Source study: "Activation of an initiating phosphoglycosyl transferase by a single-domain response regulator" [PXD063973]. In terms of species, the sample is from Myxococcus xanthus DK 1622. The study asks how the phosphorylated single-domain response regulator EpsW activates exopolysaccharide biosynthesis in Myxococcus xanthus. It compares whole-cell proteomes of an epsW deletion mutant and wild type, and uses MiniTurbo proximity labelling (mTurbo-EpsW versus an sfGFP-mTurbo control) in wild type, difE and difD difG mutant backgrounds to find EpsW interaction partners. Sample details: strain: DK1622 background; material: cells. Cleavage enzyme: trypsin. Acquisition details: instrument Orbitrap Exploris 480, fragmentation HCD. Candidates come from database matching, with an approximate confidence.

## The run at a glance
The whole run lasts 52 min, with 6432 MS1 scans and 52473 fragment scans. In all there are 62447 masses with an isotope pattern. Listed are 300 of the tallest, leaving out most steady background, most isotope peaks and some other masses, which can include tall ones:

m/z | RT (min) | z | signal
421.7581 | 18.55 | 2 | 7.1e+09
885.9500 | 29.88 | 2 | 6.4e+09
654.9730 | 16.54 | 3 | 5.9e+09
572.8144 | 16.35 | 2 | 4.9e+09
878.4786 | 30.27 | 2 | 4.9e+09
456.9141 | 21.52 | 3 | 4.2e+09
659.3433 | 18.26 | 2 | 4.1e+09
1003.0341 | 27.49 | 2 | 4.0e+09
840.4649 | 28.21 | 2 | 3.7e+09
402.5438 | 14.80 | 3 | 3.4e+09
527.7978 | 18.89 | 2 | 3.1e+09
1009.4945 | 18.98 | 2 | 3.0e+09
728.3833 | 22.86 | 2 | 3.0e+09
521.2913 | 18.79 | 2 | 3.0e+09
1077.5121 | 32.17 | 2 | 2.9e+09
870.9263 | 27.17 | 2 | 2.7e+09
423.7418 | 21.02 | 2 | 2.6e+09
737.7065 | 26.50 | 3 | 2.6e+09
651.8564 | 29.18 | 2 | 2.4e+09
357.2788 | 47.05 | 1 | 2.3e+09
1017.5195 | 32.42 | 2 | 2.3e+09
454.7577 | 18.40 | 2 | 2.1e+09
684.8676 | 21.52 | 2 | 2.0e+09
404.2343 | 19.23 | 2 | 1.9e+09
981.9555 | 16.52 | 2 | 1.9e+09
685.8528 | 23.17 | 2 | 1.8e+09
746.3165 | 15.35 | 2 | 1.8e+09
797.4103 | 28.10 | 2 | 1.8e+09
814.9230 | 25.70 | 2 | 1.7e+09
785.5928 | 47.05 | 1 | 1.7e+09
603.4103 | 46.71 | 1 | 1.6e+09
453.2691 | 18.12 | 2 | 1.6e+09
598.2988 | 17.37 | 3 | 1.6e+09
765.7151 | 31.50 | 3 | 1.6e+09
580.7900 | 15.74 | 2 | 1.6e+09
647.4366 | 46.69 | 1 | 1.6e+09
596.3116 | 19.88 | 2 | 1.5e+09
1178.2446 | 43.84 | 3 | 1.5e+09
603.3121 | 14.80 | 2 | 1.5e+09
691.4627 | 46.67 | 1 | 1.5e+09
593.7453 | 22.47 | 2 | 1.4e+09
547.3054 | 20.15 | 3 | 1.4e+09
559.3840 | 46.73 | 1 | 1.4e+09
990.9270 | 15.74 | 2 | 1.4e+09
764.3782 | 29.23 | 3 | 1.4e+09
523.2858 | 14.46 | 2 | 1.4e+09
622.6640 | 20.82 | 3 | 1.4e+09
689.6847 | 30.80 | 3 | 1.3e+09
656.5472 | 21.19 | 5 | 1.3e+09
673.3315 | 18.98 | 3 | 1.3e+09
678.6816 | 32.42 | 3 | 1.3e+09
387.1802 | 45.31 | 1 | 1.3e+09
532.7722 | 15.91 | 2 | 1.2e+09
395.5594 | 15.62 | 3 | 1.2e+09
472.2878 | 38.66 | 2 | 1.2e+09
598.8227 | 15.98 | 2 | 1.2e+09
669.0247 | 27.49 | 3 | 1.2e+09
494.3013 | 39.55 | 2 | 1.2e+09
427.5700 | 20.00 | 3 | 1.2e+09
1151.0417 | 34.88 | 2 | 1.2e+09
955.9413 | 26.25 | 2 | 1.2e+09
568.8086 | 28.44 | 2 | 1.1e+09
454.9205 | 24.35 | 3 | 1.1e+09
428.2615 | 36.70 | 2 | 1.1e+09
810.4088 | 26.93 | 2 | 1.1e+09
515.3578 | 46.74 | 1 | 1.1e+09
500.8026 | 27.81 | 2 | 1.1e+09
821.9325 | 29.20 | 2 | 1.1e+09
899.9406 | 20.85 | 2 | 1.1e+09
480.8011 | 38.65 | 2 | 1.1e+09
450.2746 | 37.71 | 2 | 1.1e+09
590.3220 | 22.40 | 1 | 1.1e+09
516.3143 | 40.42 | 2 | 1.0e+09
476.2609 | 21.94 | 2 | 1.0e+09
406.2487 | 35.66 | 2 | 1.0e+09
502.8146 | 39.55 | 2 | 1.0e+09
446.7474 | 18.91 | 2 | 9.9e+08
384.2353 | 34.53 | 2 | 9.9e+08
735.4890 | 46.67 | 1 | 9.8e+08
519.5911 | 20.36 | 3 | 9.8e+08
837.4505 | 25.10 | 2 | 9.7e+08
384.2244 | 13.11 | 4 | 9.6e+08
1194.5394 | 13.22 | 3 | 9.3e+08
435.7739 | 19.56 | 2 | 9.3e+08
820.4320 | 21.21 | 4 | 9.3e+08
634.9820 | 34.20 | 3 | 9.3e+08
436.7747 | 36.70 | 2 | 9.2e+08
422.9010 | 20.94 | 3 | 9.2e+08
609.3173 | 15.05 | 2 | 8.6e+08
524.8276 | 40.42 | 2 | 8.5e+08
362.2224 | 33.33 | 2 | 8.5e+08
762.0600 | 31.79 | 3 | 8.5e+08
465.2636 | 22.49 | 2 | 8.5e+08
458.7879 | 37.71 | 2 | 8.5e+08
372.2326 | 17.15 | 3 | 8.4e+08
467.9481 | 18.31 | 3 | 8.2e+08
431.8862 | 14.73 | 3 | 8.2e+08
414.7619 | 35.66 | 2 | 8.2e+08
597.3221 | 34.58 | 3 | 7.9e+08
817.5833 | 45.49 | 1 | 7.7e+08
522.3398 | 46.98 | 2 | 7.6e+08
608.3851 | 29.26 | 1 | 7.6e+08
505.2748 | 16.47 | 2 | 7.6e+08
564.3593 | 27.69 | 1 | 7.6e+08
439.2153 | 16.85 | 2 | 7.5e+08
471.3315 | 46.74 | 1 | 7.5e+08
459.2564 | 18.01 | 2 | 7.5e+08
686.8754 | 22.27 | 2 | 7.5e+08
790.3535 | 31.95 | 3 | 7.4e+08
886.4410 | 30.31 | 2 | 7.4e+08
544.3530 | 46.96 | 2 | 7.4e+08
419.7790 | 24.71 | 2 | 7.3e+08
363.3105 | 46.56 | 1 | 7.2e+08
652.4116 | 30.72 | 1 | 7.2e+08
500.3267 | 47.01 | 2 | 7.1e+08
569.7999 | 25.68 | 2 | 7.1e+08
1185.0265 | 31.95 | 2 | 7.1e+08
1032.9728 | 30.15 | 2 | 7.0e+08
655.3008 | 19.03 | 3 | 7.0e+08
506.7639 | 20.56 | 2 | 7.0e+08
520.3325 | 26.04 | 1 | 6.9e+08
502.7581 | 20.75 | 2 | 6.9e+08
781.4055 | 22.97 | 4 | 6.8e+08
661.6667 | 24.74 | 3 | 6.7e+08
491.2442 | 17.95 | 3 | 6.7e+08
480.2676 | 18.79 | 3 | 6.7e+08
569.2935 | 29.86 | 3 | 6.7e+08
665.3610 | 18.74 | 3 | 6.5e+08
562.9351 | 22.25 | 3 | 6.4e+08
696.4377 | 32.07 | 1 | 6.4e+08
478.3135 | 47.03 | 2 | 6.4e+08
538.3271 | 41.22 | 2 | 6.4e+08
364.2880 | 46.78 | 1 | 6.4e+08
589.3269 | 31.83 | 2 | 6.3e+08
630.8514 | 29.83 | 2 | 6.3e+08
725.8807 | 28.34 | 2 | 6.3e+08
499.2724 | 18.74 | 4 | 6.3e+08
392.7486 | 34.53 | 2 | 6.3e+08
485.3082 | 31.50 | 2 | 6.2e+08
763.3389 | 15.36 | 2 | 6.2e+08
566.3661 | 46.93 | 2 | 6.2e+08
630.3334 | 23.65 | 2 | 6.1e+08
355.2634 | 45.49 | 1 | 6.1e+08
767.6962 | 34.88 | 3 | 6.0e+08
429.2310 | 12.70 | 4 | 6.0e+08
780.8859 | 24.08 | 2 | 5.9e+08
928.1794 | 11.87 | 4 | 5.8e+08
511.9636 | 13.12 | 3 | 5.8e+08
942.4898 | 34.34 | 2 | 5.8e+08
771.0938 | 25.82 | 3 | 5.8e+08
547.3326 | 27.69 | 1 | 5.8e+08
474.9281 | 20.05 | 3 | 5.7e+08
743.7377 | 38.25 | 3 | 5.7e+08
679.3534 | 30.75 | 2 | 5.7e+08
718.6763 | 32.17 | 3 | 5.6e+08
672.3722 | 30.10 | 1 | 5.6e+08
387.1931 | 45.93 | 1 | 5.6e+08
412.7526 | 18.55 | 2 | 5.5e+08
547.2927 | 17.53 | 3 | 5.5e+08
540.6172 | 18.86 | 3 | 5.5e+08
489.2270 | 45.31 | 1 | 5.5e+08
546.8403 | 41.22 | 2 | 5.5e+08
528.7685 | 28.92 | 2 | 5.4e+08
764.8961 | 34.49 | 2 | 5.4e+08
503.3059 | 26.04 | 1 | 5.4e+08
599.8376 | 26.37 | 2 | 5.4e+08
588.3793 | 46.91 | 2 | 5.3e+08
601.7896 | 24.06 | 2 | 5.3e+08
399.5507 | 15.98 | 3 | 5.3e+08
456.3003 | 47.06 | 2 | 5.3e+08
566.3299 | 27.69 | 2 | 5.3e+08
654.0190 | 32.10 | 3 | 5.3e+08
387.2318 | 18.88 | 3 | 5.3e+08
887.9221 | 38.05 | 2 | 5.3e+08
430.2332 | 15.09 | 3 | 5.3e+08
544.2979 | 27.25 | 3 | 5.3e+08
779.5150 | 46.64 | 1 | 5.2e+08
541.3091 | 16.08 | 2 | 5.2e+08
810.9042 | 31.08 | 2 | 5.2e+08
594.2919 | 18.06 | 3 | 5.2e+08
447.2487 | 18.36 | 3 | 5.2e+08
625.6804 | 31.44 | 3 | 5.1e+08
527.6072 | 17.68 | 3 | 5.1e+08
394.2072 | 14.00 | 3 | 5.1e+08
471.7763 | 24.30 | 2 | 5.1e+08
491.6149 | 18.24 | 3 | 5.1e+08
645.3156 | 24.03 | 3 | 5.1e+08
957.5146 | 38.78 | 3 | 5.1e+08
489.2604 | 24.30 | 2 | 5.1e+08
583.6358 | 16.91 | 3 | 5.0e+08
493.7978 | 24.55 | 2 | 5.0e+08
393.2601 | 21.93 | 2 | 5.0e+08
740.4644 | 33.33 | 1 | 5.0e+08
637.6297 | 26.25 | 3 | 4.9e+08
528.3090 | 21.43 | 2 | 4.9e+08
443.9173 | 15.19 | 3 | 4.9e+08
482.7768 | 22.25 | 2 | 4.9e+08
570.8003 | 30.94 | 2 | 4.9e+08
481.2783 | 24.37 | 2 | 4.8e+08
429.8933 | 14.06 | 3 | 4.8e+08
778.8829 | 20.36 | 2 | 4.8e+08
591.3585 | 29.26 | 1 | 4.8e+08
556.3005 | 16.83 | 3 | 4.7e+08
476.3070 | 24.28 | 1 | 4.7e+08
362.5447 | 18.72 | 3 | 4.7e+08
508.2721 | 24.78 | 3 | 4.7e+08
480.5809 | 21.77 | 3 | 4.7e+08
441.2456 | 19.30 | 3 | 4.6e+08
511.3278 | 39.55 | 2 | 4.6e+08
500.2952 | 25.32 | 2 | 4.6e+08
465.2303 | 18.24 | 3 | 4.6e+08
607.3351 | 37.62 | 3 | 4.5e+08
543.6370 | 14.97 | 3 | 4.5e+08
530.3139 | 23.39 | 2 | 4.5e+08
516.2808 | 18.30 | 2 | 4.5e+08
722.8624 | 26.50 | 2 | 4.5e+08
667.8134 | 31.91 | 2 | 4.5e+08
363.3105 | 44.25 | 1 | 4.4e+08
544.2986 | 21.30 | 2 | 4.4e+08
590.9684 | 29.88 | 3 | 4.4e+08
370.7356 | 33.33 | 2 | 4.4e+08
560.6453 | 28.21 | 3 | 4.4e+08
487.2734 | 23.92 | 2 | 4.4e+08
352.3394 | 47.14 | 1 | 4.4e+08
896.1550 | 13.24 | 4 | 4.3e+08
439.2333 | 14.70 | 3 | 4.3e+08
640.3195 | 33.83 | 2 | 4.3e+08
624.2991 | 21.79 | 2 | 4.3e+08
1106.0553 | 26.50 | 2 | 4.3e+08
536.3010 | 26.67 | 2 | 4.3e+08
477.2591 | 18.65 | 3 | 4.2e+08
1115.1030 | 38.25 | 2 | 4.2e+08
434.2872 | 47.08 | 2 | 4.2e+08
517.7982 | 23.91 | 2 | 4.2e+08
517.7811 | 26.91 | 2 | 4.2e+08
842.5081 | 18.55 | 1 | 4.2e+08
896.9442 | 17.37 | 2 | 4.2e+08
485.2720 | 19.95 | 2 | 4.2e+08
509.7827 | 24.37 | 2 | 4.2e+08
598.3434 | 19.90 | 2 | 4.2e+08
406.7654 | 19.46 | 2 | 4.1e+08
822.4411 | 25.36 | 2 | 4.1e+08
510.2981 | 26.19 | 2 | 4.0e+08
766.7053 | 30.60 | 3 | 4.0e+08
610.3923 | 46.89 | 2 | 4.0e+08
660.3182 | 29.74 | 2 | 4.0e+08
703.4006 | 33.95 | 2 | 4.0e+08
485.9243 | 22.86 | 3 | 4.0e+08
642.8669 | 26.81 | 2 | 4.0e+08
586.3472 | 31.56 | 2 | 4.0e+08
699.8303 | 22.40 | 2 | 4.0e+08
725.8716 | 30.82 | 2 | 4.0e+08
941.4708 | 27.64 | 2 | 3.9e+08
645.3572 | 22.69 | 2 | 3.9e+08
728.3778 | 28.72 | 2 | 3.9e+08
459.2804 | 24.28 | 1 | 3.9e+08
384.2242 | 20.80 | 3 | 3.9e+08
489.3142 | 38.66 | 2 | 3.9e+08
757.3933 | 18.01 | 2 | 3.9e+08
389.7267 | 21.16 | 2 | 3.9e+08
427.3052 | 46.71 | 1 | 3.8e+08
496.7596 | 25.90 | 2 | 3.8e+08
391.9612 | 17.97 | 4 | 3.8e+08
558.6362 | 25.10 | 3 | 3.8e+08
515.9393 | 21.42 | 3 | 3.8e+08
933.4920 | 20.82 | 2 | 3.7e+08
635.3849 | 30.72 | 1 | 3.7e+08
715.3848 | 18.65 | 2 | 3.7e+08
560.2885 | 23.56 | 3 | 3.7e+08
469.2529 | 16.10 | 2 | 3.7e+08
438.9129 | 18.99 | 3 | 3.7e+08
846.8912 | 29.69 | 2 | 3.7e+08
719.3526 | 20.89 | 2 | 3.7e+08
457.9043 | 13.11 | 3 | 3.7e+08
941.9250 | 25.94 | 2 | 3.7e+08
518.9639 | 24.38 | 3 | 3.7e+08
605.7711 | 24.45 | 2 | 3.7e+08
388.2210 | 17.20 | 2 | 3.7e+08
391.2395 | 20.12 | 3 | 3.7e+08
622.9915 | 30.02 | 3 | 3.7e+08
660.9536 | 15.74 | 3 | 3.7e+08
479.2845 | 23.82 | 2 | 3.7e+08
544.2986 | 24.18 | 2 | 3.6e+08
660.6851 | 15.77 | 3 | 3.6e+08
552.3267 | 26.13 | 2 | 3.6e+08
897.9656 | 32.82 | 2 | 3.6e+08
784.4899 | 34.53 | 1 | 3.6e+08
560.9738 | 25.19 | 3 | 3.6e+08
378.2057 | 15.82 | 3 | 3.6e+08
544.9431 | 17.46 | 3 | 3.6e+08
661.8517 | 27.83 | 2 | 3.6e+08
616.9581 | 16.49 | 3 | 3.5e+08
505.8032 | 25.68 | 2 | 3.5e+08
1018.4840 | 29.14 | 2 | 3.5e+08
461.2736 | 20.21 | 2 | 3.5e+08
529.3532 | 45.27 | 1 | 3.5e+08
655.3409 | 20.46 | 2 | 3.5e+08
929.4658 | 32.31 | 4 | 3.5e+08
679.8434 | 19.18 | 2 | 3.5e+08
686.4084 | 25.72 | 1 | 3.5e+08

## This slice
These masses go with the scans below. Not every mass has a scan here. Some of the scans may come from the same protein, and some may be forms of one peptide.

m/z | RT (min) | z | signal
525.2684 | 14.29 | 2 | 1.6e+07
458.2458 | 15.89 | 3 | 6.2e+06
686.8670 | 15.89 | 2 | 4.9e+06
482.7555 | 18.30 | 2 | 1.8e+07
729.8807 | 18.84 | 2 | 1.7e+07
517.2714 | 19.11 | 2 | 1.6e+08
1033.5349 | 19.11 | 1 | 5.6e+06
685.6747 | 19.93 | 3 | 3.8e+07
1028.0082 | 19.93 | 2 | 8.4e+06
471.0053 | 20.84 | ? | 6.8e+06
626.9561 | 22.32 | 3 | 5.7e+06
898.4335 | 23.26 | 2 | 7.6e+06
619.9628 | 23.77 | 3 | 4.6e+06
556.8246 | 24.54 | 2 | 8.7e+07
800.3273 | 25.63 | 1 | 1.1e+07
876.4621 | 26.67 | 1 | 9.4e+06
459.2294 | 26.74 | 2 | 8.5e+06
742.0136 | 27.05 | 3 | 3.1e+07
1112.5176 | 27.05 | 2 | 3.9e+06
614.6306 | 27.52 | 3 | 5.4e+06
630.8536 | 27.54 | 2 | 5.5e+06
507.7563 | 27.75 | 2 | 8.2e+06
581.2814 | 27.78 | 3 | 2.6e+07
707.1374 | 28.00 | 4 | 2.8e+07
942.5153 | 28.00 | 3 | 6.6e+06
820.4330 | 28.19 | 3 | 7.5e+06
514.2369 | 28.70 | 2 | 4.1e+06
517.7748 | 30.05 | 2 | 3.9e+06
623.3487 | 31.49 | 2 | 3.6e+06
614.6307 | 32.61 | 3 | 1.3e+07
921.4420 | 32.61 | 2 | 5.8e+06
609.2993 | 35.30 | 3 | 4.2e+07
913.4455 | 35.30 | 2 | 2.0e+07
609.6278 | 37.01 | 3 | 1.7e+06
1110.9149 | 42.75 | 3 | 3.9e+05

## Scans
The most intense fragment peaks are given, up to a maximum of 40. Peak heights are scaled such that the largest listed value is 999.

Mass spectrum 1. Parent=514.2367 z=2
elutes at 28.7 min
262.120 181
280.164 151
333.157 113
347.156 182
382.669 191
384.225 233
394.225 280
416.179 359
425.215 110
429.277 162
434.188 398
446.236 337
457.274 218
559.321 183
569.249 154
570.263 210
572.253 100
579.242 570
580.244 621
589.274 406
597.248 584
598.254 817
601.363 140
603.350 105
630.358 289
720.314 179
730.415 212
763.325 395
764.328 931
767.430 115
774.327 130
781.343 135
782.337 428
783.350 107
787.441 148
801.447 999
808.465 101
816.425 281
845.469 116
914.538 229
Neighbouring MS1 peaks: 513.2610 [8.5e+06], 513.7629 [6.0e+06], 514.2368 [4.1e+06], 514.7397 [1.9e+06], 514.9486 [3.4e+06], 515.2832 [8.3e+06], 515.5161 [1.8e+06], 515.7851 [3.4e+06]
Proposed sequence: FNAQQMAAF
How sure: 0.55
From: Uncharacterized protein (MXAN_4835, Q1D2X7), if the peptide is right
Peaks accounted for: 262.120 b2, 333.157 b3, 589.274 b5, 720.314 b6, 572.253 b5-NH3, 774.327 b7-NH3

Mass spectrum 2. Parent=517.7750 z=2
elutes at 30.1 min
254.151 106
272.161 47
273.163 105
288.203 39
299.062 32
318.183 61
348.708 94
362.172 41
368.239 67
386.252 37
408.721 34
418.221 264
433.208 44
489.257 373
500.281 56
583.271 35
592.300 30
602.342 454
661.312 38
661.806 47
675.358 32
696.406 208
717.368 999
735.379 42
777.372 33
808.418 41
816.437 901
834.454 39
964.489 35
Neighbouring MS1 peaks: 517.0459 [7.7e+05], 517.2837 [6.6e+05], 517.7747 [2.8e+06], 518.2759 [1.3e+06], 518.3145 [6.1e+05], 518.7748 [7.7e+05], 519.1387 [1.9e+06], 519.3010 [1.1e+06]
Proposed sequence: AFVDLAGWR
How sure: 0.99
From: Uncharacterized protein (MXAN_3025, Q1D7Y9)
Peaks accounted for: 418.221 y3, 489.257 y4, 602.342 y5, 717.368 y6, 816.437 y7, 408.721 y7++, 318.183 b3, 433.208 b4, 362.172 int. FVD

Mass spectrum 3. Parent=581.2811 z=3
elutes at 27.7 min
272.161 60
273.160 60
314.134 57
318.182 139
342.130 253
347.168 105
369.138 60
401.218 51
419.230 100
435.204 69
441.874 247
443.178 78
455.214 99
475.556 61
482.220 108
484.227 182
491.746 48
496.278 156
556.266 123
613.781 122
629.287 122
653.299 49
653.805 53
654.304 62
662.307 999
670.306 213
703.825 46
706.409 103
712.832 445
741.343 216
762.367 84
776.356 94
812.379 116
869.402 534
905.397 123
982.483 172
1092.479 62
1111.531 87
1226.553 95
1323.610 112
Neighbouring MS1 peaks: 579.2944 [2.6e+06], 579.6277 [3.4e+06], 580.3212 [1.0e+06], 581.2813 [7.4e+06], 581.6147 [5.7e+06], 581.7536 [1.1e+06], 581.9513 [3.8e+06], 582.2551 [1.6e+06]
Proposed sequence: FAVTPDELGAAWHDGR
How sure: 0.99
From: Fumarylacetoacetate hydrolase (MXAN_6349, Q1CYQ0)
Peaks accounted for: 347.168 y3, 484.227 y4, 670.306 y5, 741.343 y6, 812.379 y7, 869.402 y8, 435.204 y8++, 982.483 y9, 491.746 y9++, 1111.531 y10, 556.266 y10++, 1226.553 y11, 613.781 y11++, 1323.610 y12, 662.307 y12++, 712.832 y13++, 475.556 y13+++, 762.367 y14++, 318.182 b3, 419.230 b4, 653.299 y12-H2O++, 703.825 y13-H2O++, 401.218 b4-H2O, 272.161 int. AVT, 314.134 int. TPD, 342.130 int. PDE, 443.178 int. TPDE, 455.214 int. PDEL, 653.805 y12-H2O++ isotope, 654.304 y12-H2O++ 2nd isotope

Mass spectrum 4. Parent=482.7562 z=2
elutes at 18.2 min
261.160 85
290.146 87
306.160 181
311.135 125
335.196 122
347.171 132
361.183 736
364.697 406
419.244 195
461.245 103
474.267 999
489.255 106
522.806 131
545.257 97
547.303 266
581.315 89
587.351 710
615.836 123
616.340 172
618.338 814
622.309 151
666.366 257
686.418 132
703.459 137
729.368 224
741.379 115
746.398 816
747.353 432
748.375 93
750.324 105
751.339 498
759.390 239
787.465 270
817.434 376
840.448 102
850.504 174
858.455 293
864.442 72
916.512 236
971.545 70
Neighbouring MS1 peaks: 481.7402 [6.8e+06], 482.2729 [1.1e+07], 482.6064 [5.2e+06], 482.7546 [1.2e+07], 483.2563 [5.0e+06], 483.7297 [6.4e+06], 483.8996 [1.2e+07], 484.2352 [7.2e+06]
Proposed sequence: FAQAQLMR
How sure: 0.99
From: Uncharacterized protein (MXAN_4835, Q1D2X7)
Peaks accounted for: 306.160 y2, 419.244 y3, 547.303 y4, 618.338 y5, 746.398 y6, 817.434 y7, 347.171 b3, 729.368 y6-NH3

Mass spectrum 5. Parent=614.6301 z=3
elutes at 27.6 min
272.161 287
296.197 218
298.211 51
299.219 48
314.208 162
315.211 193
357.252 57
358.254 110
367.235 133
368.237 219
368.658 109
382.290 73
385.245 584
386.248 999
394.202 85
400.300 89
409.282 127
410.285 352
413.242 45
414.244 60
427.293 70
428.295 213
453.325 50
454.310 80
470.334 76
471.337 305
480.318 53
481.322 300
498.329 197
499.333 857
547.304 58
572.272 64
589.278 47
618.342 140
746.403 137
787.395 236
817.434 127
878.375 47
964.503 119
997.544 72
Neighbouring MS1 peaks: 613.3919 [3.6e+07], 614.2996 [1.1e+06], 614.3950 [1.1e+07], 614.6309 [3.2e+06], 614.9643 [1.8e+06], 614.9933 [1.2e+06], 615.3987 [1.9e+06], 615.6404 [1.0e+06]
Compared with scan 4, the neutral mass is about 877.37 Da heavier. The peaks in common include that scan's y4, y5, y6 and y7.
Proposed sequence: FNAQQM[+15.9949]AAFAQAQLMR
How sure: 0.90
From: Uncharacterized protein (MXAN_4835, Q1D2X7)
Peaks accounted for: 547.304 y4, 618.342 y5, 746.403 y6, 817.434 y7, 964.503 y8, 589.278 b5, 878.375 b8

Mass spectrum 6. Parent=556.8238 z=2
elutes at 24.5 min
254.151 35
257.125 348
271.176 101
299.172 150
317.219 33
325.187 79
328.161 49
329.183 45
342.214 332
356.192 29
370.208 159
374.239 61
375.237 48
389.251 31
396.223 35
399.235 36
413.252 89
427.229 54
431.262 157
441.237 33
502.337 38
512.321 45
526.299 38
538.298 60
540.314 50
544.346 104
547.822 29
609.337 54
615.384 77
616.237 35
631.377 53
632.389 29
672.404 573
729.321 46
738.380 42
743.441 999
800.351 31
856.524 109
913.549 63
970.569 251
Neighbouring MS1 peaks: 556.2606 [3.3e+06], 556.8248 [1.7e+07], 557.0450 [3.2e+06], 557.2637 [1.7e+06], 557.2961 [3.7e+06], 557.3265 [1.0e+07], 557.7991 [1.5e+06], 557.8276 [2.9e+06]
Proposed sequence: AAGGIAGALGGIGK
How sure: 0.50
Other possibilities: AAGGLAGALGGIGK, 0.50
Mass alone cannot separate the I and L versions.
From: Uncharacterized protein (MXAN_4835, Q1D2X7)
Peaks accounted for (top candidate): 317.219 y3, 374.239 y4, 431.262 y5, 544.346 y6, 615.384 y7, 672.404 y8, 743.441 y9, 856.524 y10, 913.549 y11, 970.569 y12, 257.125 b4, 370.208 b5, 342.214 a5, 547.822 p-H2O++, 299.172 int. AGGI

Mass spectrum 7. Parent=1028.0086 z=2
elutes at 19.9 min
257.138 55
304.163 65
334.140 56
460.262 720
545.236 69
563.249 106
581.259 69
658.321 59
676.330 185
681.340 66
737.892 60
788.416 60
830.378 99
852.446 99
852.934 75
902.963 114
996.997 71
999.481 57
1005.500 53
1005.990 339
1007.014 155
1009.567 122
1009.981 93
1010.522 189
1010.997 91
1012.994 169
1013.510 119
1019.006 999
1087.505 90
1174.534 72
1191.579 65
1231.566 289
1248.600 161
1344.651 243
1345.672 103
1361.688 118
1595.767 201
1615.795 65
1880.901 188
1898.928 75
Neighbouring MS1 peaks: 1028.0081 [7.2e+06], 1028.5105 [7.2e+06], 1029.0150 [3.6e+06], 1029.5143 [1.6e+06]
Proposed sequence: SYTAGTILGSGTVSNADRER
How sure: 0.99
From: Fumarylacetoacetate hydrolase (MXAN_6349, Q1CYQ0)
Peaks accounted for: 304.163 y2, 460.262 y3, 1191.579 y11, 1248.600 y12, 1361.688 y13, 681.340 y13++, 737.892 y14++, 788.416 y15++, 852.446 y17++, 902.963 y18++, 581.259 b6, 1595.767 b17, 1880.901 b19, 830.378 y7-NH3, 1087.505 y10-NH3, 1174.534 y11-NH3, 1231.566 y12-NH3, 1344.651 y13-NH3, 1615.795 y16-NH3, 334.140 b3-H2O, 563.249 b6-H2O, 676.330 b7-H2O, 1019.006 p-H2O++

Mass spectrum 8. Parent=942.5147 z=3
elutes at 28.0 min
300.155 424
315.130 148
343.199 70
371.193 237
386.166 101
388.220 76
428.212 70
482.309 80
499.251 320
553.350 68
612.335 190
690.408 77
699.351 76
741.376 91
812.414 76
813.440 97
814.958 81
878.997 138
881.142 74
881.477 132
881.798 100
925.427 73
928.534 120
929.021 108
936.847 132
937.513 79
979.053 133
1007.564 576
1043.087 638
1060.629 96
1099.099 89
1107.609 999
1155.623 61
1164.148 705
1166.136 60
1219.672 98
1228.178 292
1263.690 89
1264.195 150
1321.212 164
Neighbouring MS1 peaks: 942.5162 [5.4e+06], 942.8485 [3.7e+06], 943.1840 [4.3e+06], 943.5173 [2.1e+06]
Proposed sequence: ALDAQLEAGTVQSRPLDVSALHAPLPR
How sure: 0.99
From: Fumarylacetoacetate hydrolase (MXAN_6349, Q1CYQ0)
Peaks accounted for: 482.309 y4, 553.350 y5, 690.408 y6, 1060.629 y10, 814.958 y15++, 878.997 y16++, 928.534 y17++, 979.053 y18++, 1007.564 y19++, 1043.087 y20++, 1107.609 y21++, 1164.148 y22++, 1228.178 y23++, 1263.690 y24++, 1321.212 y25++, 881.142 y25+++, 300.155 b3, 371.193 b4, 499.251 b5, 612.335 b6, 741.376 b7, 812.414 b8, 1099.099 y21-NH3++, 1155.623 y22-NH3++, 1219.672 y23-NH3++, 343.199 a4, 936.847 p-NH3+++, 315.130 int. DAQ, 428.212 int. LDAQ, 881.477 y25+++ isotope, 1264.195 y24++ isotope

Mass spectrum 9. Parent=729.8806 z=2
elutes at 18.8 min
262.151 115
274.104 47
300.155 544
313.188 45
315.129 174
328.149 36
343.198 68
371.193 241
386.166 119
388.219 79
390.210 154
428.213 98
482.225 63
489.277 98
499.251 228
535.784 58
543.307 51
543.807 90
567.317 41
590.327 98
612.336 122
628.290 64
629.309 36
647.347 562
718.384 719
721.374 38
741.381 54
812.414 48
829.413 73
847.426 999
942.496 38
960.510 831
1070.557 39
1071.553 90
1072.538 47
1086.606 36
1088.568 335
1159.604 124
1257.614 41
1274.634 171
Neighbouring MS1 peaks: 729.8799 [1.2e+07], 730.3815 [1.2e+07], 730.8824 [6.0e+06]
Relative to scan 8, this peptide measures about 1366.78 Da lighter. Shared peaks include scan 8's b3, b4, b5, b6, b7 and b8.
Proposed sequence: ALDAQLEAGTVQSR
How sure: 0.99
From: Fumarylacetoacetate hydrolase (MXAN_6349, Q1CYQ0)
Peaks accounted for: 262.151 y2, 390.210 y3, 489.277 y4, 590.327 y5, 647.347 y6, 718.384 y7, 847.426 y8, 960.510 y9, 1088.568 y10, 1159.604 y11, 1274.634 y12, 300.155 b3, 371.193 b4, 499.251 b5, 612.336 b6, 741.381 b7, 812.414 b8, 829.413 y8-H2O, 942.496 y9-H2O, 1070.557 y10-H2O, 535.784 y10-H2O++, 1257.614 y12-NH3, 629.309 y12-NH3++, 482.225 b5-NH3, 343.198 a4, 721.374 p-NH3++, 313.188 int. AQL, 315.129 int. DAQ, 428.213 int. LDAQ

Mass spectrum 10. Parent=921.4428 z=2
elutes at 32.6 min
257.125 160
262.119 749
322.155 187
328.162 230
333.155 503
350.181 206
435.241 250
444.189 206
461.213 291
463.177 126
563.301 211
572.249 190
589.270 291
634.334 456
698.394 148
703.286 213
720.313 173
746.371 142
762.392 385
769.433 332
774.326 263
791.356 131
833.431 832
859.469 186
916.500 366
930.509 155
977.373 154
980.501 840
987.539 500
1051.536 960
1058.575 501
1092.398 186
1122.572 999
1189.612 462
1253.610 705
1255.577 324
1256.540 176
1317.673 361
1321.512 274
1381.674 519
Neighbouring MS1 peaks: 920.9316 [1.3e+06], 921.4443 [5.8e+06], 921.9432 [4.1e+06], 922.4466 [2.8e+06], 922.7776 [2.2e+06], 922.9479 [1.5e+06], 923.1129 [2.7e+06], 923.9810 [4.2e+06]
Proposed sequence: FNAQQMAAFAQAQLM[+15.9949]R
How sure: 0.99
From: Uncharacterized protein (MXAN_4835, Q1D2X7)
Peaks accounted for: 322.155 y2, 435.241 y3, 563.301 y4, 634.334 y5, 762.392 y6, 833.431 y7, 980.501 y8, 1051.536 y9, 1122.572 y10, 1253.610 y11, 1381.674 y12, 262.119 b2, 333.155 b3, 461.213 b4, 589.270 b5, 720.313 b6, 791.356 b7, 698.394 y6-CH4SO, 769.433 y7-CH4SO, 916.500 y8-CH4SO, 987.539 y9-CH4SO, 1058.575 y10-CH4SO, 1189.612 y11-CH4SO, 1317.673 y12-CH4SO, 444.189 b4-NH3, 572.249 b5-NH3, 703.286 b6-NH3, 774.326 b7-NH3, 257.125 int. QQ, 328.162 int. AQQ

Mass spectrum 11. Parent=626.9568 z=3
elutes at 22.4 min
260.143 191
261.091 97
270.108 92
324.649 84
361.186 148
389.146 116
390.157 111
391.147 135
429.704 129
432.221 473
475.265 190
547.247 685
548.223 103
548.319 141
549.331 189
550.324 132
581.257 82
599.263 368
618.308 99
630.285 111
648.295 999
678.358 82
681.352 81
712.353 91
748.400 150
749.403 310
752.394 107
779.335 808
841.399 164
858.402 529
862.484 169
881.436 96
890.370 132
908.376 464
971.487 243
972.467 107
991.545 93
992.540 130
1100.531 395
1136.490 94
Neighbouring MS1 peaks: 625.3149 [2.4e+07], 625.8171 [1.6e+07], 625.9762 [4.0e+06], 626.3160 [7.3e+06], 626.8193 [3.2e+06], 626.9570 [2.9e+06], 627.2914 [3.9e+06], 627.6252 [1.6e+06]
Proposed sequence: MKPGDTIDIEMTDAEGR
How sure: 0.99
From: Fumarylacetoacetate hydrolase (MXAN_6349, Q1CYQ0)
Peaks accounted for: 361.186 y3, 432.221 y4, 547.247 y5, 648.295 y6, 324.649 y6++, 779.335 y7, 908.376 y8, 1136.490 y10, 260.143 b2, 630.285 b6, 858.402 b8, 429.704 b8++, 971.487 b9, 1100.531 b10, 890.370 y8-H2O, 261.091 int. EM, 270.108 int. PGD

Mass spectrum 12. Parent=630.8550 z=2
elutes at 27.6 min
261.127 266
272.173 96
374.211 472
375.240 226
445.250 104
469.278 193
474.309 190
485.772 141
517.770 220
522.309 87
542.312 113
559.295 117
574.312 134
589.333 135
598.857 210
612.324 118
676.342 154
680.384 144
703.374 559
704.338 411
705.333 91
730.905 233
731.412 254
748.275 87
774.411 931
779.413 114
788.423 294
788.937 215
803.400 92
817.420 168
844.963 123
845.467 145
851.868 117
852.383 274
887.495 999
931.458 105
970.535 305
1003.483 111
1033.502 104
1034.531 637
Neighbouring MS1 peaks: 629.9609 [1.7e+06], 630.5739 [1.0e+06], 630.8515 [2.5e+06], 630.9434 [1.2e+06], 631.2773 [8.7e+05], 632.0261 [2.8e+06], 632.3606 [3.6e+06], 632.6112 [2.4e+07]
Proposed sequence: LLM[+15.9949]LANDVSLR
How sure: 0.99
From: Fumarylacetoacetate hydrolase (MXAN_6349, Q1CYQ0)
Peaks accounted for: 375.240 y3, 474.309 y4, 589.333 y5, 703.374 y6, 774.411 y7, 887.495 y8, 1034.531 y9, 517.770 y9++, 574.312 y10++, 374.211 b3, 970.535 y9-CH4SO, 485.772 y9-CH4SO++, 542.312 y10-CH4SO++, 598.857 p-CH4SO++, 261.127 int. LM[+15.9949], 445.250 int. LM[+15.9949]LA

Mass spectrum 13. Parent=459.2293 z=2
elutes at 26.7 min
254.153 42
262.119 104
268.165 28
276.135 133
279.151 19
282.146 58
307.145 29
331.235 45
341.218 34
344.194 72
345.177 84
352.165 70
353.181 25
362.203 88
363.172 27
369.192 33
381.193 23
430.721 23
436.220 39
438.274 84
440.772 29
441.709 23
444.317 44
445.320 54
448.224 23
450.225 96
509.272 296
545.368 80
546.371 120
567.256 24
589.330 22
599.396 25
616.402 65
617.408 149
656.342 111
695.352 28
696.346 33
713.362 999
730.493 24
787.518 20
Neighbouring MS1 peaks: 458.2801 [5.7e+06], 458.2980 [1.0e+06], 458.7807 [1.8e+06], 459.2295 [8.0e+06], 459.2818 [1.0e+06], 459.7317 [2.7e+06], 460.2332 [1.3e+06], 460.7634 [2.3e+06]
Proposed sequence: GFGFFQSK
How sure: 0.99
From: Fumarylacetoacetate hydrolase (MXAN_6349, Q1CYQ0)
Peaks accounted for: 362.203 y3, 509.272 y4, 656.342 y5, 713.362 y6, 430.721 y7++, 262.119 b3, 344.194 y3-H2O, 345.177 y3-NH3, 695.352 y6-H2O, 450.225 p-H2O++, 276.135 int. FQ, 352.165 int. FGF

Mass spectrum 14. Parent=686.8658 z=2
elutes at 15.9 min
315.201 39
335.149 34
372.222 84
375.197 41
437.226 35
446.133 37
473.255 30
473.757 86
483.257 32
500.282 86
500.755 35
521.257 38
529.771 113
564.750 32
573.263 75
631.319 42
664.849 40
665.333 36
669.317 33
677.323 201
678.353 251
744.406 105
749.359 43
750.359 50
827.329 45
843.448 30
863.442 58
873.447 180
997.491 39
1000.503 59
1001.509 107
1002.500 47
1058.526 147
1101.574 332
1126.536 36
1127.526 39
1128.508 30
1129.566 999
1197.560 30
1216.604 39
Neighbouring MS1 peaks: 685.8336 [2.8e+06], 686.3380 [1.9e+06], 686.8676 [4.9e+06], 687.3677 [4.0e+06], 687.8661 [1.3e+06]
Proposed sequence: RMIETIEQGAPK
How sure: 0.99
From: Fumarylacetoacetate hydrolase (MXAN_6349, Q1CYQ0)
Peaks accounted for: 315.201 y3, 372.222 y4, 500.282 y5, 843.448 y8, 1216.604 y11, 631.319 b5, 744.406 b6, 873.447 b7, 437.226 b7++, 1001.509 b8, 1058.526 b9, 529.771 b9++, 1129.566 b10, 483.257 y5-NH3, 521.257 b9-NH3++, 1101.574 a10, 678.353 p-NH3++

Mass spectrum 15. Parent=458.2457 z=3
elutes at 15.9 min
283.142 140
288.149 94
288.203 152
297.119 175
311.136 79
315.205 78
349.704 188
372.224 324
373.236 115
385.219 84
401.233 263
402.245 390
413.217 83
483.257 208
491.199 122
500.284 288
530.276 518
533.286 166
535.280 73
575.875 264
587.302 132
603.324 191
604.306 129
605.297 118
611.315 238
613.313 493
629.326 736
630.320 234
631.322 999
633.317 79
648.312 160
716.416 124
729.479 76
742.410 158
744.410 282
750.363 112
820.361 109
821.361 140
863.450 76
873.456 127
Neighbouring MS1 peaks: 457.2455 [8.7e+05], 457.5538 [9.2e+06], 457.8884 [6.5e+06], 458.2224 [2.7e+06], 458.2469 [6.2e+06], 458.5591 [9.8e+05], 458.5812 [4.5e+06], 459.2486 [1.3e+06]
The same neutral mass as scan 14, at another charge and at about the same time. The peaks in common include scan 14's b5, b6, b7, y3, y4 and y5.
Proposed sequence: RMIETIEQGAPK
How sure: 0.99
From: Fumarylacetoacetate hydrolase (MXAN_6349, Q1CYQ0)
Peaks accounted for: 315.205 y3, 372.224 y4, 500.284 y5, 629.326 y6, 742.410 y7, 288.149 b2, 401.233 b3, 530.276 b4, 631.322 b5, 744.410 b6, 873.456 b7, 483.257 y5-NH3, 611.315 y6-H2O, 613.313 b5-H2O, 605.297 b11-NH3++, 373.236 a3, 716.416 a6

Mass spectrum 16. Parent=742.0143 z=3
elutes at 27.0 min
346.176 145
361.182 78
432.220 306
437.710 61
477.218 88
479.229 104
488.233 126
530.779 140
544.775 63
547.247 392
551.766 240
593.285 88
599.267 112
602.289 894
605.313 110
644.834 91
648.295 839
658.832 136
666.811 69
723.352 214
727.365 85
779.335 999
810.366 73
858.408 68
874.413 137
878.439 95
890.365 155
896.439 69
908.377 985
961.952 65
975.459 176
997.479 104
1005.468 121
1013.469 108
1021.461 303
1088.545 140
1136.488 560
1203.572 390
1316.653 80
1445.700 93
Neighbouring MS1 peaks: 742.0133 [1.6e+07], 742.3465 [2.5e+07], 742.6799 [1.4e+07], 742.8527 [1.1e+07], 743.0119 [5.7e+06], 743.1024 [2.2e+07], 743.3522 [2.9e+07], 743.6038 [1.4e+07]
Relative to scan 11, the neutral mass is about 345.17 Da heavier. Shared peaks include scan 11's y3, y4, y5, y6, y7, y8 and y10. Moved by the same mass, divided by the ion's charge: scan 11's b2 to 605.313 (b5 here), b6 to 975.459 (b9 here), b8 to 1203.572 (b11 here), b8++ to 602.289 (b11++ here), b9 to 1316.653 (b12 here).
Proposed sequence: TPFMKPGDTIDIEMTDAEGR
How sure: 0.99
From: Fumarylacetoacetate hydrolase (MXAN_6349, Q1CYQ0)
Peaks accounted for: 361.182 y3, 432.220 y4, 547.247 y5, 648.295 y6, 779.335 y7, 908.377 y8, 1021.461 y9, 1136.488 y10, 810.366 y15++, 1013.469 y18++, 346.176 b3, 477.218 b4, 605.313 b5, 874.413 b8, 437.710 b8++, 975.459 b9, 488.233 b9++, 1088.545 b10, 544.775 b10++, 1203.572 b11, 602.289 b11++, 1316.653 b12, 658.832 b12++, 1445.700 b13, 723.352 b13++, 890.365 y8-H2O, 666.811 y12-H2O++, 479.229 b9-H2O++, 593.285 b11-H2O++, 599.267 int. PGDTID

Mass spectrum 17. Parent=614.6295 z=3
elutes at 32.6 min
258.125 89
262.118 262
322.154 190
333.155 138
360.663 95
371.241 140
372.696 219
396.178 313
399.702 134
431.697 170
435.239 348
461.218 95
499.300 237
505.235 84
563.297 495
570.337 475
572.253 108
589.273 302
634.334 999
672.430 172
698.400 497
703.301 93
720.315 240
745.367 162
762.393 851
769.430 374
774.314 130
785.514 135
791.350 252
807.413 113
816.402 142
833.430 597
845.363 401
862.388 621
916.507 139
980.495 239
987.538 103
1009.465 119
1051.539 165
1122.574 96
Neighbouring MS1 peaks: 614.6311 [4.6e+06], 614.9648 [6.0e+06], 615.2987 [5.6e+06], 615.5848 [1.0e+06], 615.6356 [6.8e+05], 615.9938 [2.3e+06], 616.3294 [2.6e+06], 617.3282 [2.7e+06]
The same neutral mass as scan 10, at another charge and at about the same time. Shared peaks include scan 10's y3, y4, y5, y6, y7, y8, y9 and y10.
Proposed sequence: FNAQQMAAFAQAQLM[+15.9949]R
How sure: 0.99
From: Uncharacterized protein (MXAN_4835, Q1D2X7)
Peaks accounted for: 322.154 y2, 435.239 y3, 563.297 y4, 634.334 y5, 762.393 y6, 833.430 y7, 980.495 y8, 1051.539 y9, 1122.574 y10, 262.118 b2, 333.155 b3, 461.218 b4, 589.273 b5, 720.315 b6, 791.350 b7, 862.388 b8, 1009.465 b9, 371.241 y3-CH4SO, 499.300 y4-CH4SO, 570.337 y5-CH4SO, 745.367 y6-NH3, 769.430 y7-CH4SO, 816.402 y7-NH3, 987.538 y9-CH4SO, 845.363 b8-NH3

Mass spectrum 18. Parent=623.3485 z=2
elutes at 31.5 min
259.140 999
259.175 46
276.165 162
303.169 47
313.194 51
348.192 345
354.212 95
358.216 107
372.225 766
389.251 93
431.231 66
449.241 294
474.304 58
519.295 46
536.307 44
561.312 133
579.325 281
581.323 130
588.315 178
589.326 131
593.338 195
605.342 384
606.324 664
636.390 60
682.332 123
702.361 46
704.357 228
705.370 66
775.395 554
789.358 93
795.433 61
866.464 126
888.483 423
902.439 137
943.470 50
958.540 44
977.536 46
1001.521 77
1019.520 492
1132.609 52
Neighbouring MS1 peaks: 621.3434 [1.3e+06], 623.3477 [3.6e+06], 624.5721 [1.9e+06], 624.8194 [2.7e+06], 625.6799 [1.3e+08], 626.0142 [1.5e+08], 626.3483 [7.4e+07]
Relative to scan 12, the neutral mass is about 15.01 Da lighter. The peaks in common include that scan's y4 and y5. Shifted by that mass: scan 12's y9 to 1019.520.
Proposed sequence: LLMLAN[+0.9840]DVSLR
How sure: 0.99
From: Fumarylacetoacetate hydrolase (MXAN_6349, Q1CYQ0)
Peaks accounted for: 474.304 y4, 589.326 y5, 704.357 y6, 775.395 y7, 888.483 y8, 1019.520 y9, 1132.609 y10, 358.216 b3

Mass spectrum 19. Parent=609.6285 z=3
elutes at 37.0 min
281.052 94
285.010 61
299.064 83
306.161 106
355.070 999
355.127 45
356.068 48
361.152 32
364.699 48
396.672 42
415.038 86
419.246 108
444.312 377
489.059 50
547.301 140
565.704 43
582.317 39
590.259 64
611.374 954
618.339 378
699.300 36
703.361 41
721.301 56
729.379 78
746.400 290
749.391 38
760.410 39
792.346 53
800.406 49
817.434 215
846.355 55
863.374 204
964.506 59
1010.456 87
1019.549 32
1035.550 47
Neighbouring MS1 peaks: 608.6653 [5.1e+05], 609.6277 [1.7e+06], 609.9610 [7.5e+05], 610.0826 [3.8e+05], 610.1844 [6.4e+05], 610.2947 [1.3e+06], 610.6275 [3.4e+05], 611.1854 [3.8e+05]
Compared with scan 5, the neutral mass is about 15.00 Da lighter. Shared peaks include scan 5's y4, y5, y6, y7 and y8. Shifted by that mass: that scan's b8 to 863.374.
Proposed sequence: FN[+0.9840]AQQMAAFAQAQLMR
How sure: 0.85
Other possibilities: FNAQ[+0.9840]QMAAFAQAQLMR, 0.05; FNAQQ[+0.9840]MAAFAQAQLMR, 0.05
Too few site-determining ions to place the modification firmly.
From: Uncharacterized protein (MXAN_4835, Q1D2X7)
Peaks accounted for (top candidate): 306.161 y2, 419.246 y3, 547.301 y4, 618.339 y5, 746.400 y6, 817.434 y7, 964.506 y8, 1035.550 y9, 590.259 b5, 721.301 b6, 792.346 b7, 863.374 b8, 1010.456 b9, 729.379 y6-NH3, 800.406 y7-NH3, 846.355 b8-NH3

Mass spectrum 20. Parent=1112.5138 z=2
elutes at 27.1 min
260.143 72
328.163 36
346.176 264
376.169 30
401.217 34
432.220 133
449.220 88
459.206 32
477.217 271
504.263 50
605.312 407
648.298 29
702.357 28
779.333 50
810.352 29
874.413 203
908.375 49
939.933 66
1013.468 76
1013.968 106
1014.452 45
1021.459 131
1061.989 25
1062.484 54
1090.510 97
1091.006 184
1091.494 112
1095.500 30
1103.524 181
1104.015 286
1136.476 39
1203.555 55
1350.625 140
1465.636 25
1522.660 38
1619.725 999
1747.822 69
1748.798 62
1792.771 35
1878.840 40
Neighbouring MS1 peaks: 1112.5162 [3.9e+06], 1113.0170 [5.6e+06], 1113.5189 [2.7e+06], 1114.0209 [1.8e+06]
Same neutral mass as scan 16, in a different charge state and at about the same time. The peaks in common include that scan's y4, y6, y7, y8, y9, y10, y15++ and y18++.
Proposed sequence: TPFMKPGDTIDIEMTDAEGR
How sure: 0.99
From: Fumarylacetoacetate hydrolase (MXAN_6349, Q1CYQ0)
Peaks accounted for: 432.220 y4, 648.298 y6, 779.333 y7, 908.375 y8, 1021.459 y9, 1136.476 y10, 1350.625 y12, 1465.636 y13, 1522.660 y14, 1619.725 y15, 810.352 y15++, 1747.822 y16, 1878.840 y17, 939.933 y17++, 1013.468 y18++, 1061.989 y19++, 346.176 b3, 477.217 b4, 605.312 b5, 702.357 b6, 874.413 b8, 1203.555 b11, 328.163 b3-H2O, 459.206 b4-H2O, 449.220 a4, 1103.524 p-H2O++, 1104.015 p-NH3++, 260.143 int. MK, 376.169 int. PFM, 504.263 int. PFMK, 1013.968 y18++ isotope, 1062.484 y19++ isotope

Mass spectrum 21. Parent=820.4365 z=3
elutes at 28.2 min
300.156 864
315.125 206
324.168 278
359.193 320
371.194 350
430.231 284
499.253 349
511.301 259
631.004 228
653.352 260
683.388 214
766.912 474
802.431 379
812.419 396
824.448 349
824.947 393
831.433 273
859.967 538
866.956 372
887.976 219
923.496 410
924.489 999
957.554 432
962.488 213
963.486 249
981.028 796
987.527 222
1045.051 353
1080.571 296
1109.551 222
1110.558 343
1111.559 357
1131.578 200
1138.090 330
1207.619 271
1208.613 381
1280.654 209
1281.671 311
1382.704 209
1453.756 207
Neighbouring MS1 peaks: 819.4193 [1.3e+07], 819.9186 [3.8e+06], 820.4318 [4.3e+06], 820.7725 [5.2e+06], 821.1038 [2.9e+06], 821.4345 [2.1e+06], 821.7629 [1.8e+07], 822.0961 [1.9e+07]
Against scan 8, the neutral mass is about 366.23 Da lighter. Recurring here: scan 8's b3, b4, b5 and b8. Shifted by that mass, divided by the ion's charge: scan 8's y6 to 324.168 (y3 here), y19++ to 824.448 (y16++ here), y20++ to 859.967 (y17++ here), y21++ to 924.489 (y18++ here), y22++ to 981.028 (y19++ here).
Proposed sequence: ALDAQLEAGTVQSRPLDVSALHAP
How sure: 0.90
From: Fumarylacetoacetate hydrolase (MXAN_6349, Q1CYQ0)
Peaks accounted for: 324.168 y3, 824.448 y16++, 859.967 y17++, 924.489 y18++, 981.028 y19++, 1045.051 y20++, 1080.571 y21++, 1138.090 y22++, 300.156 b3, 371.194 b4, 499.253 b5, 812.419 b8, 824.947 y16++ isotope

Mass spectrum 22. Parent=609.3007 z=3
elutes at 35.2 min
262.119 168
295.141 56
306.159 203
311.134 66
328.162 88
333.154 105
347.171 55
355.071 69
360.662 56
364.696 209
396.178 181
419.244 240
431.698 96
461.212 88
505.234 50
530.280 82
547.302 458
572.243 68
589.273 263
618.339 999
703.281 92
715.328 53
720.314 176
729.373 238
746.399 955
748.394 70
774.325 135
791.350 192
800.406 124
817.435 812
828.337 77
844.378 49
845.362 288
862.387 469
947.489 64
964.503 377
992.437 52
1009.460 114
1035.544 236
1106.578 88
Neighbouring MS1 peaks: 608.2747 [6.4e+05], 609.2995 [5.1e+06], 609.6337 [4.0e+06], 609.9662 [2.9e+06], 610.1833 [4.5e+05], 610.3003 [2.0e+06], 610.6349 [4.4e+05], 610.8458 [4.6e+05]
Compared with scan 19, this peptide measures about 0.98 Da lighter. Recurring here: scan 19's y2, y3, y4, y5, y6, y7, y8 and y9. Moved by the same mass: that scan's b5 to 589.273, b6 to 720.314, b7 to 791.350, b8 to 862.387, b9 to 1009.460.
Proposed sequence: FNAQQMAAFAQAQLMR
How sure: 0.99
From: Uncharacterized protein (MXAN_4835, Q1D2X7)
Peaks accounted for: 306.159 y2, 419.244 y3, 547.302 y4, 618.339 y5, 746.399 y6, 817.435 y7, 964.503 y8, 1035.544 y9, 1106.578 y10, 262.119 b2, 333.154 b3, 461.212 b4, 589.273 b5, 720.314 b6, 791.350 b7, 862.387 b8, 1009.460 b9, 530.280 y4-NH3, 729.373 y6-NH3, 800.406 y7-NH3, 572.243 b5-NH3, 703.281 b6-NH3, 774.325 b7-NH3, 844.378 b8-H2O, 845.362 b8-NH3, 992.437 b9-NH3, 328.162 int. AQQ, 347.171 int. FAQ

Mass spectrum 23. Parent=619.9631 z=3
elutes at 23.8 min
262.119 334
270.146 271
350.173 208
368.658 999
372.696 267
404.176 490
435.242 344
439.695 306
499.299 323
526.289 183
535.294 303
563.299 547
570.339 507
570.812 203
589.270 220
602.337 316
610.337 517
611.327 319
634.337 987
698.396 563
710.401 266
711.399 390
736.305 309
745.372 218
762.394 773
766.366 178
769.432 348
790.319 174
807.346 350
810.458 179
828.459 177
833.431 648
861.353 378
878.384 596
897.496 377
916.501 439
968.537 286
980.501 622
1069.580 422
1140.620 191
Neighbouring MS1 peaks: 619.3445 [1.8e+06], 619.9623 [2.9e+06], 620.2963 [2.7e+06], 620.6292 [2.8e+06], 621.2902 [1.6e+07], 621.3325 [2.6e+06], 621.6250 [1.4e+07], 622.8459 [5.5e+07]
Relative to scan 10, this peptide measures about 16.00 Da heavier. The peaks in common include that scan's b2, b5, y3, y4, y5, y6, y7 and y8. Moved by the same mass: that scan's b6 to 736.305, b7 to 807.346.
Proposed sequence: FNAQQM[+15.9949]AAFAQAQLM[+15.9949]R
How sure: 0.99
From: Uncharacterized protein (MXAN_4835, Q1D2X7)
Peaks accounted for: 435.242 y3, 563.299 y4, 634.337 y5, 762.394 y6, 833.431 y7, 980.501 y8, 262.119 b2, 589.270 b5, 736.305 b6, 807.346 b7, 878.384 b8, 499.299 y4-CH4SO, 570.339 y5-CH4SO, 698.396 y6-CH4SO, 745.372 y6-NH3, 769.432 y7-CH4SO, 916.501 y8-CH4SO, 790.319 b7-NH3, 861.353 b8-NH3

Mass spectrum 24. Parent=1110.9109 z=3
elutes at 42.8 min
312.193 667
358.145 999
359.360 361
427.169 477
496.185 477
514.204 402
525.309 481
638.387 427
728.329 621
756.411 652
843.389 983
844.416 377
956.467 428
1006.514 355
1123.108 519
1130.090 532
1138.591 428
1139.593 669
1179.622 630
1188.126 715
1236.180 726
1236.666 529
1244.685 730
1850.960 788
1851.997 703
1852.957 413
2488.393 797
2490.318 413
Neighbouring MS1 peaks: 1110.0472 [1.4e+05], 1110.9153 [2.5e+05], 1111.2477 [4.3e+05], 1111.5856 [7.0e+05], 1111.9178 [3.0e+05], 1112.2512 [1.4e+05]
Proposed sequence: LLEELGTPWLQDGRLEPVASAVLPMESSPVP
How sure: 0.60
From: Uncharacterized protein (MXAN_3025, Q1D7Y9), if the peptide is right
Peaks accounted for: 312.193 y3, 843.389 y8, 956.467 y9, 756.411 b7, 1850.960 b16, 1138.591 b21++, 1188.126 b22++, 2488.393 b23, 1244.685 b23++, 728.329 y7-H2O, 1130.090 b21-NH3++, 1179.622 b22-NH3++, 1236.180 b23-NH3++, 358.145 int. PME

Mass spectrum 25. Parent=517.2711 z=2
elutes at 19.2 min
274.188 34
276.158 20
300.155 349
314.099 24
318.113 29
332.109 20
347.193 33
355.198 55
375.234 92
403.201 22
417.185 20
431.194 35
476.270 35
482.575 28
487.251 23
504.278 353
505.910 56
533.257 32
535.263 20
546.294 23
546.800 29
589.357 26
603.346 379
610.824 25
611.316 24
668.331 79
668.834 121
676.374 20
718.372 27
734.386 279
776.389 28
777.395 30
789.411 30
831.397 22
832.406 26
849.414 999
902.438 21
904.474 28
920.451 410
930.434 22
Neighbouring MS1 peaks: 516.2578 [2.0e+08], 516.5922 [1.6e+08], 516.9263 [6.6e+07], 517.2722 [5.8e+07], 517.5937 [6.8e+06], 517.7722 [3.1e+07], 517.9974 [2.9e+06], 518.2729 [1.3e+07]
Proposed sequence: LADMVETVR
How sure: 0.99
From: Uncharacterized protein (MXAN_4835, Q1D2X7)
Peaks accounted for: 274.188 y2, 375.234 y3, 504.278 y4, 603.346 y5, 734.386 y6, 849.414 y7, 920.451 y8, 300.155 b3, 431.194 b4, 487.251 y4-NH3, 831.397 y7-H2O, 902.438 y8-H2O, 403.201 a4, 318.113 int. ADM

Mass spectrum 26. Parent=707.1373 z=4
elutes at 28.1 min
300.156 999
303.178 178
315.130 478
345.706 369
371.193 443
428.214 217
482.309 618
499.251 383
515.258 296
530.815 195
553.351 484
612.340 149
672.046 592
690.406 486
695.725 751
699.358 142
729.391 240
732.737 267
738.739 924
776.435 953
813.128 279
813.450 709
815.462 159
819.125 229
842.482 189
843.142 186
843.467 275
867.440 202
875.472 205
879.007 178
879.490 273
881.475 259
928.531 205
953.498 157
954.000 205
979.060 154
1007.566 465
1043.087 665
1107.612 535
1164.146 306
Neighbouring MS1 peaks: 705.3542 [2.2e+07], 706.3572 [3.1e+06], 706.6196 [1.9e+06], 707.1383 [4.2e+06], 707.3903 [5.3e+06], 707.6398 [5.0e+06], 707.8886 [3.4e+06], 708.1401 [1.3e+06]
The same neutral mass as scan 8, at another charge and at about the same time. The peaks in common include scan 8's y6, y16++, y17++, y18++, y19++, y20++, y21++ and y22++.
Proposed sequence: ALDAQLEAGTVQSRPLDVSALHAPLPR
How sure: 0.99
From: Fumarylacetoacetate hydrolase (MXAN_6349, Q1CYQ0)
Peaks accounted for: 482.309 y4, 553.351 y5, 690.406 y6, 345.706 y6++, 530.815 y10++, 879.007 y16++, 928.531 y17++, 979.060 y18++, 1007.566 y19++, 672.046 y19+++, 1043.087 y20++, 695.725 y20+++, 1107.612 y21++, 738.739 y21+++, 1164.146 y22++, 776.435 y22+++, 819.125 y23+++, 300.156 b3, 371.193 b4, 499.251 b5, 612.340 b6, 315.130 int. DAQ, 428.214 int. LDAQ

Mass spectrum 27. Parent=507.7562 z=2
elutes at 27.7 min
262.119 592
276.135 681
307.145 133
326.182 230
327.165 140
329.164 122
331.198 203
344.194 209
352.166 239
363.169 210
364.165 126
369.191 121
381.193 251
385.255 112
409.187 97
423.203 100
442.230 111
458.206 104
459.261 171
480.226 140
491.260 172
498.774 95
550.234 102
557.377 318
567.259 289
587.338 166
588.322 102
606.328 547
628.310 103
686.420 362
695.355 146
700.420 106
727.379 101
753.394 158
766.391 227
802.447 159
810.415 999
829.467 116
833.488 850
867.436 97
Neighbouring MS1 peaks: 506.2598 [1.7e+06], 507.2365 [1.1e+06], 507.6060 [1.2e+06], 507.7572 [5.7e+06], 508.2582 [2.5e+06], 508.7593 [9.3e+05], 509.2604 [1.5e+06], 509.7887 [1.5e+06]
Against scan 13, the neutral mass is about 97.05 Da heavier. Recurring here: that scan's b3. Shifted by that mass: scan 13's y3 to 459.261 (y4 here), y4 to 606.328 (y5 here), y5 to 753.394 (y6 here), y6 to 810.415 (y7 here).
Proposed sequence: GFGFFQSKP
How sure: 0.99
From: Fumarylacetoacetate hydrolase (MXAN_6349, Q1CYQ0)
Peaks accounted for: 331.198 y3, 459.261 y4, 606.328 y5, 753.394 y6, 810.415 y7, 262.119 b3, 409.187 b4, 442.230 y4-NH3, 381.193 a4, 326.182 int. QSK-H2O, 344.194 int. QSK, 352.166 int. FGF, 363.169 int. FQS, 423.203 int. FFQ, 480.226 int. GFFQ, 491.260 int. FQSK

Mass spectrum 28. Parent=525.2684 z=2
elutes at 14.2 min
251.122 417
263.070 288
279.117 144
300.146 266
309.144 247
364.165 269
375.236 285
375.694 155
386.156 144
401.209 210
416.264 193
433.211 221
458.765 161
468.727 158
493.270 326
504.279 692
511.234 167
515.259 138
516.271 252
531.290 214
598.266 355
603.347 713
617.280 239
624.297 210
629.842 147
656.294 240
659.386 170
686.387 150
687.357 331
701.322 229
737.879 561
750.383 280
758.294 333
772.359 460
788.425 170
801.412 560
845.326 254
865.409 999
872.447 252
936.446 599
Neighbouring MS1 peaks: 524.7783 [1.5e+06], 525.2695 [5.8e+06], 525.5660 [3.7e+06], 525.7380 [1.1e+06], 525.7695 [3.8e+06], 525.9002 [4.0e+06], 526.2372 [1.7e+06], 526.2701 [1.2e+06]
Compared with scan 25, this peptide measures about 15.99 Da heavier. Shared peaks include scan 25's y3, y4 and y5. Moved by the same mass: that scan's y6 to 750.383, y7 to 865.409, y8 to 936.446.
Proposed sequence: LADM[+15.9949]VETVR
How sure: 0.99
From: Uncharacterized protein (MXAN_4835, Q1D2X7)
Peaks accounted for: 375.236 y3, 504.279 y4, 603.347 y5, 750.383 y6, 375.694 y6++, 865.409 y7, 433.211 y7++, 936.446 y8, 468.727 y8++, 686.387 y6-CH4SO, 801.412 y7-CH4SO, 401.209 y7-CH4SO++, 872.447 y8-CH4SO, 493.270 p-CH4SO++
Looks chimeric with: EHHVNLSC[+57.0215]SFC[+57.0215]GK/3 at m/z 525.57, with 364.165 y3, 511.234 y4, 598.266 y5, 617.280 b5, 758.294 y6, 845.326 y7

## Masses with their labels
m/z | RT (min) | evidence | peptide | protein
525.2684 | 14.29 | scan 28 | LADM[+15.9949]VETVR | Uncharacterized protein (Q1D2X7)
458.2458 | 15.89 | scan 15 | RMIETIEQGAPK | Fumarylacetoacetate hydrolase (Q1CYQ0)
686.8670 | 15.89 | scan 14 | RMIETIEQGAPK | Fumarylacetoacetate hydrolase (Q1CYQ0)
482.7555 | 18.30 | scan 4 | FAQAQLMR | Uncharacterized protein (Q1D2X7)
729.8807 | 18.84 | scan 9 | ALDAQLEAGTVQSR | Fumarylacetoacetate hydrolase (Q1CYQ0)
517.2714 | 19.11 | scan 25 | LADMVETVR | Uncharacterized protein (Q1D2X7)
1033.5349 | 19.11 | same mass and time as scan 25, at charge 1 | LADMVETVR | Uncharacterized protein (Q1D2X7)
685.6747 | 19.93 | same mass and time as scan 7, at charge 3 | SYTAGTILGSGTVSNADRER | Fumarylacetoacetate hydrolase (Q1CYQ0)
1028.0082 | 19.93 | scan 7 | SYTAGTILGSGTVSNADRER | Fumarylacetoacetate hydrolase (Q1CYQ0)
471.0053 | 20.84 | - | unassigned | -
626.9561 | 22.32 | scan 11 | MKPGDTIDIEMTDAEGR | Fumarylacetoacetate hydrolase (Q1CYQ0)
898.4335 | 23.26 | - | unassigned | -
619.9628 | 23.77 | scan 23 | FNAQQM[+15.9949]AAFAQAQLM[+15.9949]R | Uncharacterized protein (Q1D2X7)
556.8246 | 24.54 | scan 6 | AAGGIAGALGGIGK (I or L uncertain) | Uncharacterized protein (Q1D2X7)
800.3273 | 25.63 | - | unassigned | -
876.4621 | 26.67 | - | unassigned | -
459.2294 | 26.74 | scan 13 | GFGFFQSK | Fumarylacetoacetate hydrolase (Q1CYQ0)
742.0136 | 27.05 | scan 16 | TPFMKPGDTIDIEMTDAEGR | Fumarylacetoacetate hydrolase (Q1CYQ0)
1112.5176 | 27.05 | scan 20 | TPFMKPGDTIDIEMTDAEGR | Fumarylacetoacetate hydrolase (Q1CYQ0)
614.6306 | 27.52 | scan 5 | FNAQQM[+15.9949]AAFAQAQLMR | Uncharacterized protein (Q1D2X7)
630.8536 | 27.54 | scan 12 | LLM[+15.9949]LANDVSLR | Fumarylacetoacetate hydrolase (Q1CYQ0)
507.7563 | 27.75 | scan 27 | GFGFFQSKP | Fumarylacetoacetate hydrolase (Q1CYQ0)
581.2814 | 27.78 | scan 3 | FAVTPDELGAAWHDGR | Fumarylacetoacetate hydrolase (Q1CYQ0)
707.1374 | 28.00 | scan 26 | ALDAQLEAGTVQSRPLDVSALHAPLPR | Fumarylacetoacetate hydrolase (Q1CYQ0)
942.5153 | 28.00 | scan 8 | ALDAQLEAGTVQSRPLDVSALHAPLPR | Fumarylacetoacetate hydrolase (Q1CYQ0)
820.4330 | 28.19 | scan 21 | ALDAQLEAGTVQSRPLDVSALHAP | Fumarylacetoacetate hydrolase (Q1CYQ0)
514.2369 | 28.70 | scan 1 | FNAQQMAAF (uncertain) | Uncharacterized protein (Q1D2X7), if the peptide is right
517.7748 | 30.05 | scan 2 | AFVDLAGWR | Uncharacterized protein (Q1D7Y9)
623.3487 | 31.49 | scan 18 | LLMLAN[+0.9840]DVSLR | Fumarylacetoacetate hydrolase (Q1CYQ0)
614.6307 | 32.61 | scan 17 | FNAQQMAAFAQAQLM[+15.9949]R | Uncharacterized protein (Q1D2X7)
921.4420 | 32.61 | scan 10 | FNAQQMAAFAQAQLM[+15.9949]R | Uncharacterized protein (Q1D2X7)
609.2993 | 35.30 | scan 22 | FNAQQMAAFAQAQLMR | Uncharacterized protein (Q1D2X7)
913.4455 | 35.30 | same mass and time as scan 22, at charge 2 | FNAQQMAAFAQAQLMR | Uncharacterized protein (Q1D2X7)
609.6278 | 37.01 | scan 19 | FN[+0.9840]AQQMAAFAQAQLMR (site uncertain) | Uncharacterized protein (Q1D2X7)
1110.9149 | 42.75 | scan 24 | LLEELGTPWLQDGRLEPVASAVLPMESSPVP (uncertain) | Uncharacterized protein (Q1D7Y9), if the peptide is right

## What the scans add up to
- Scans 3, 7, 8, 9, 11, 12, 13, 14, 15, 16, 18, 20, 21, 26 and 27: 11 peptides of Fumarylacetoacetate hydrolase (MXAN_6349, Q1CYQ0). These scans cover residues 51-77, 164-174, 184-192, 199-214, 253-272 and 281-312 of its 326 residues.
- Scans 4, 5, 6, 10, 17, 19, 22, 23, 25 and 28: 4 peptides of Uncharacterized protein (MXAN_4835, Q1D2X7). These scans cover residues 36-49, 149-157 and 171-186 of its 188 residues. Scan 1 may belong here too.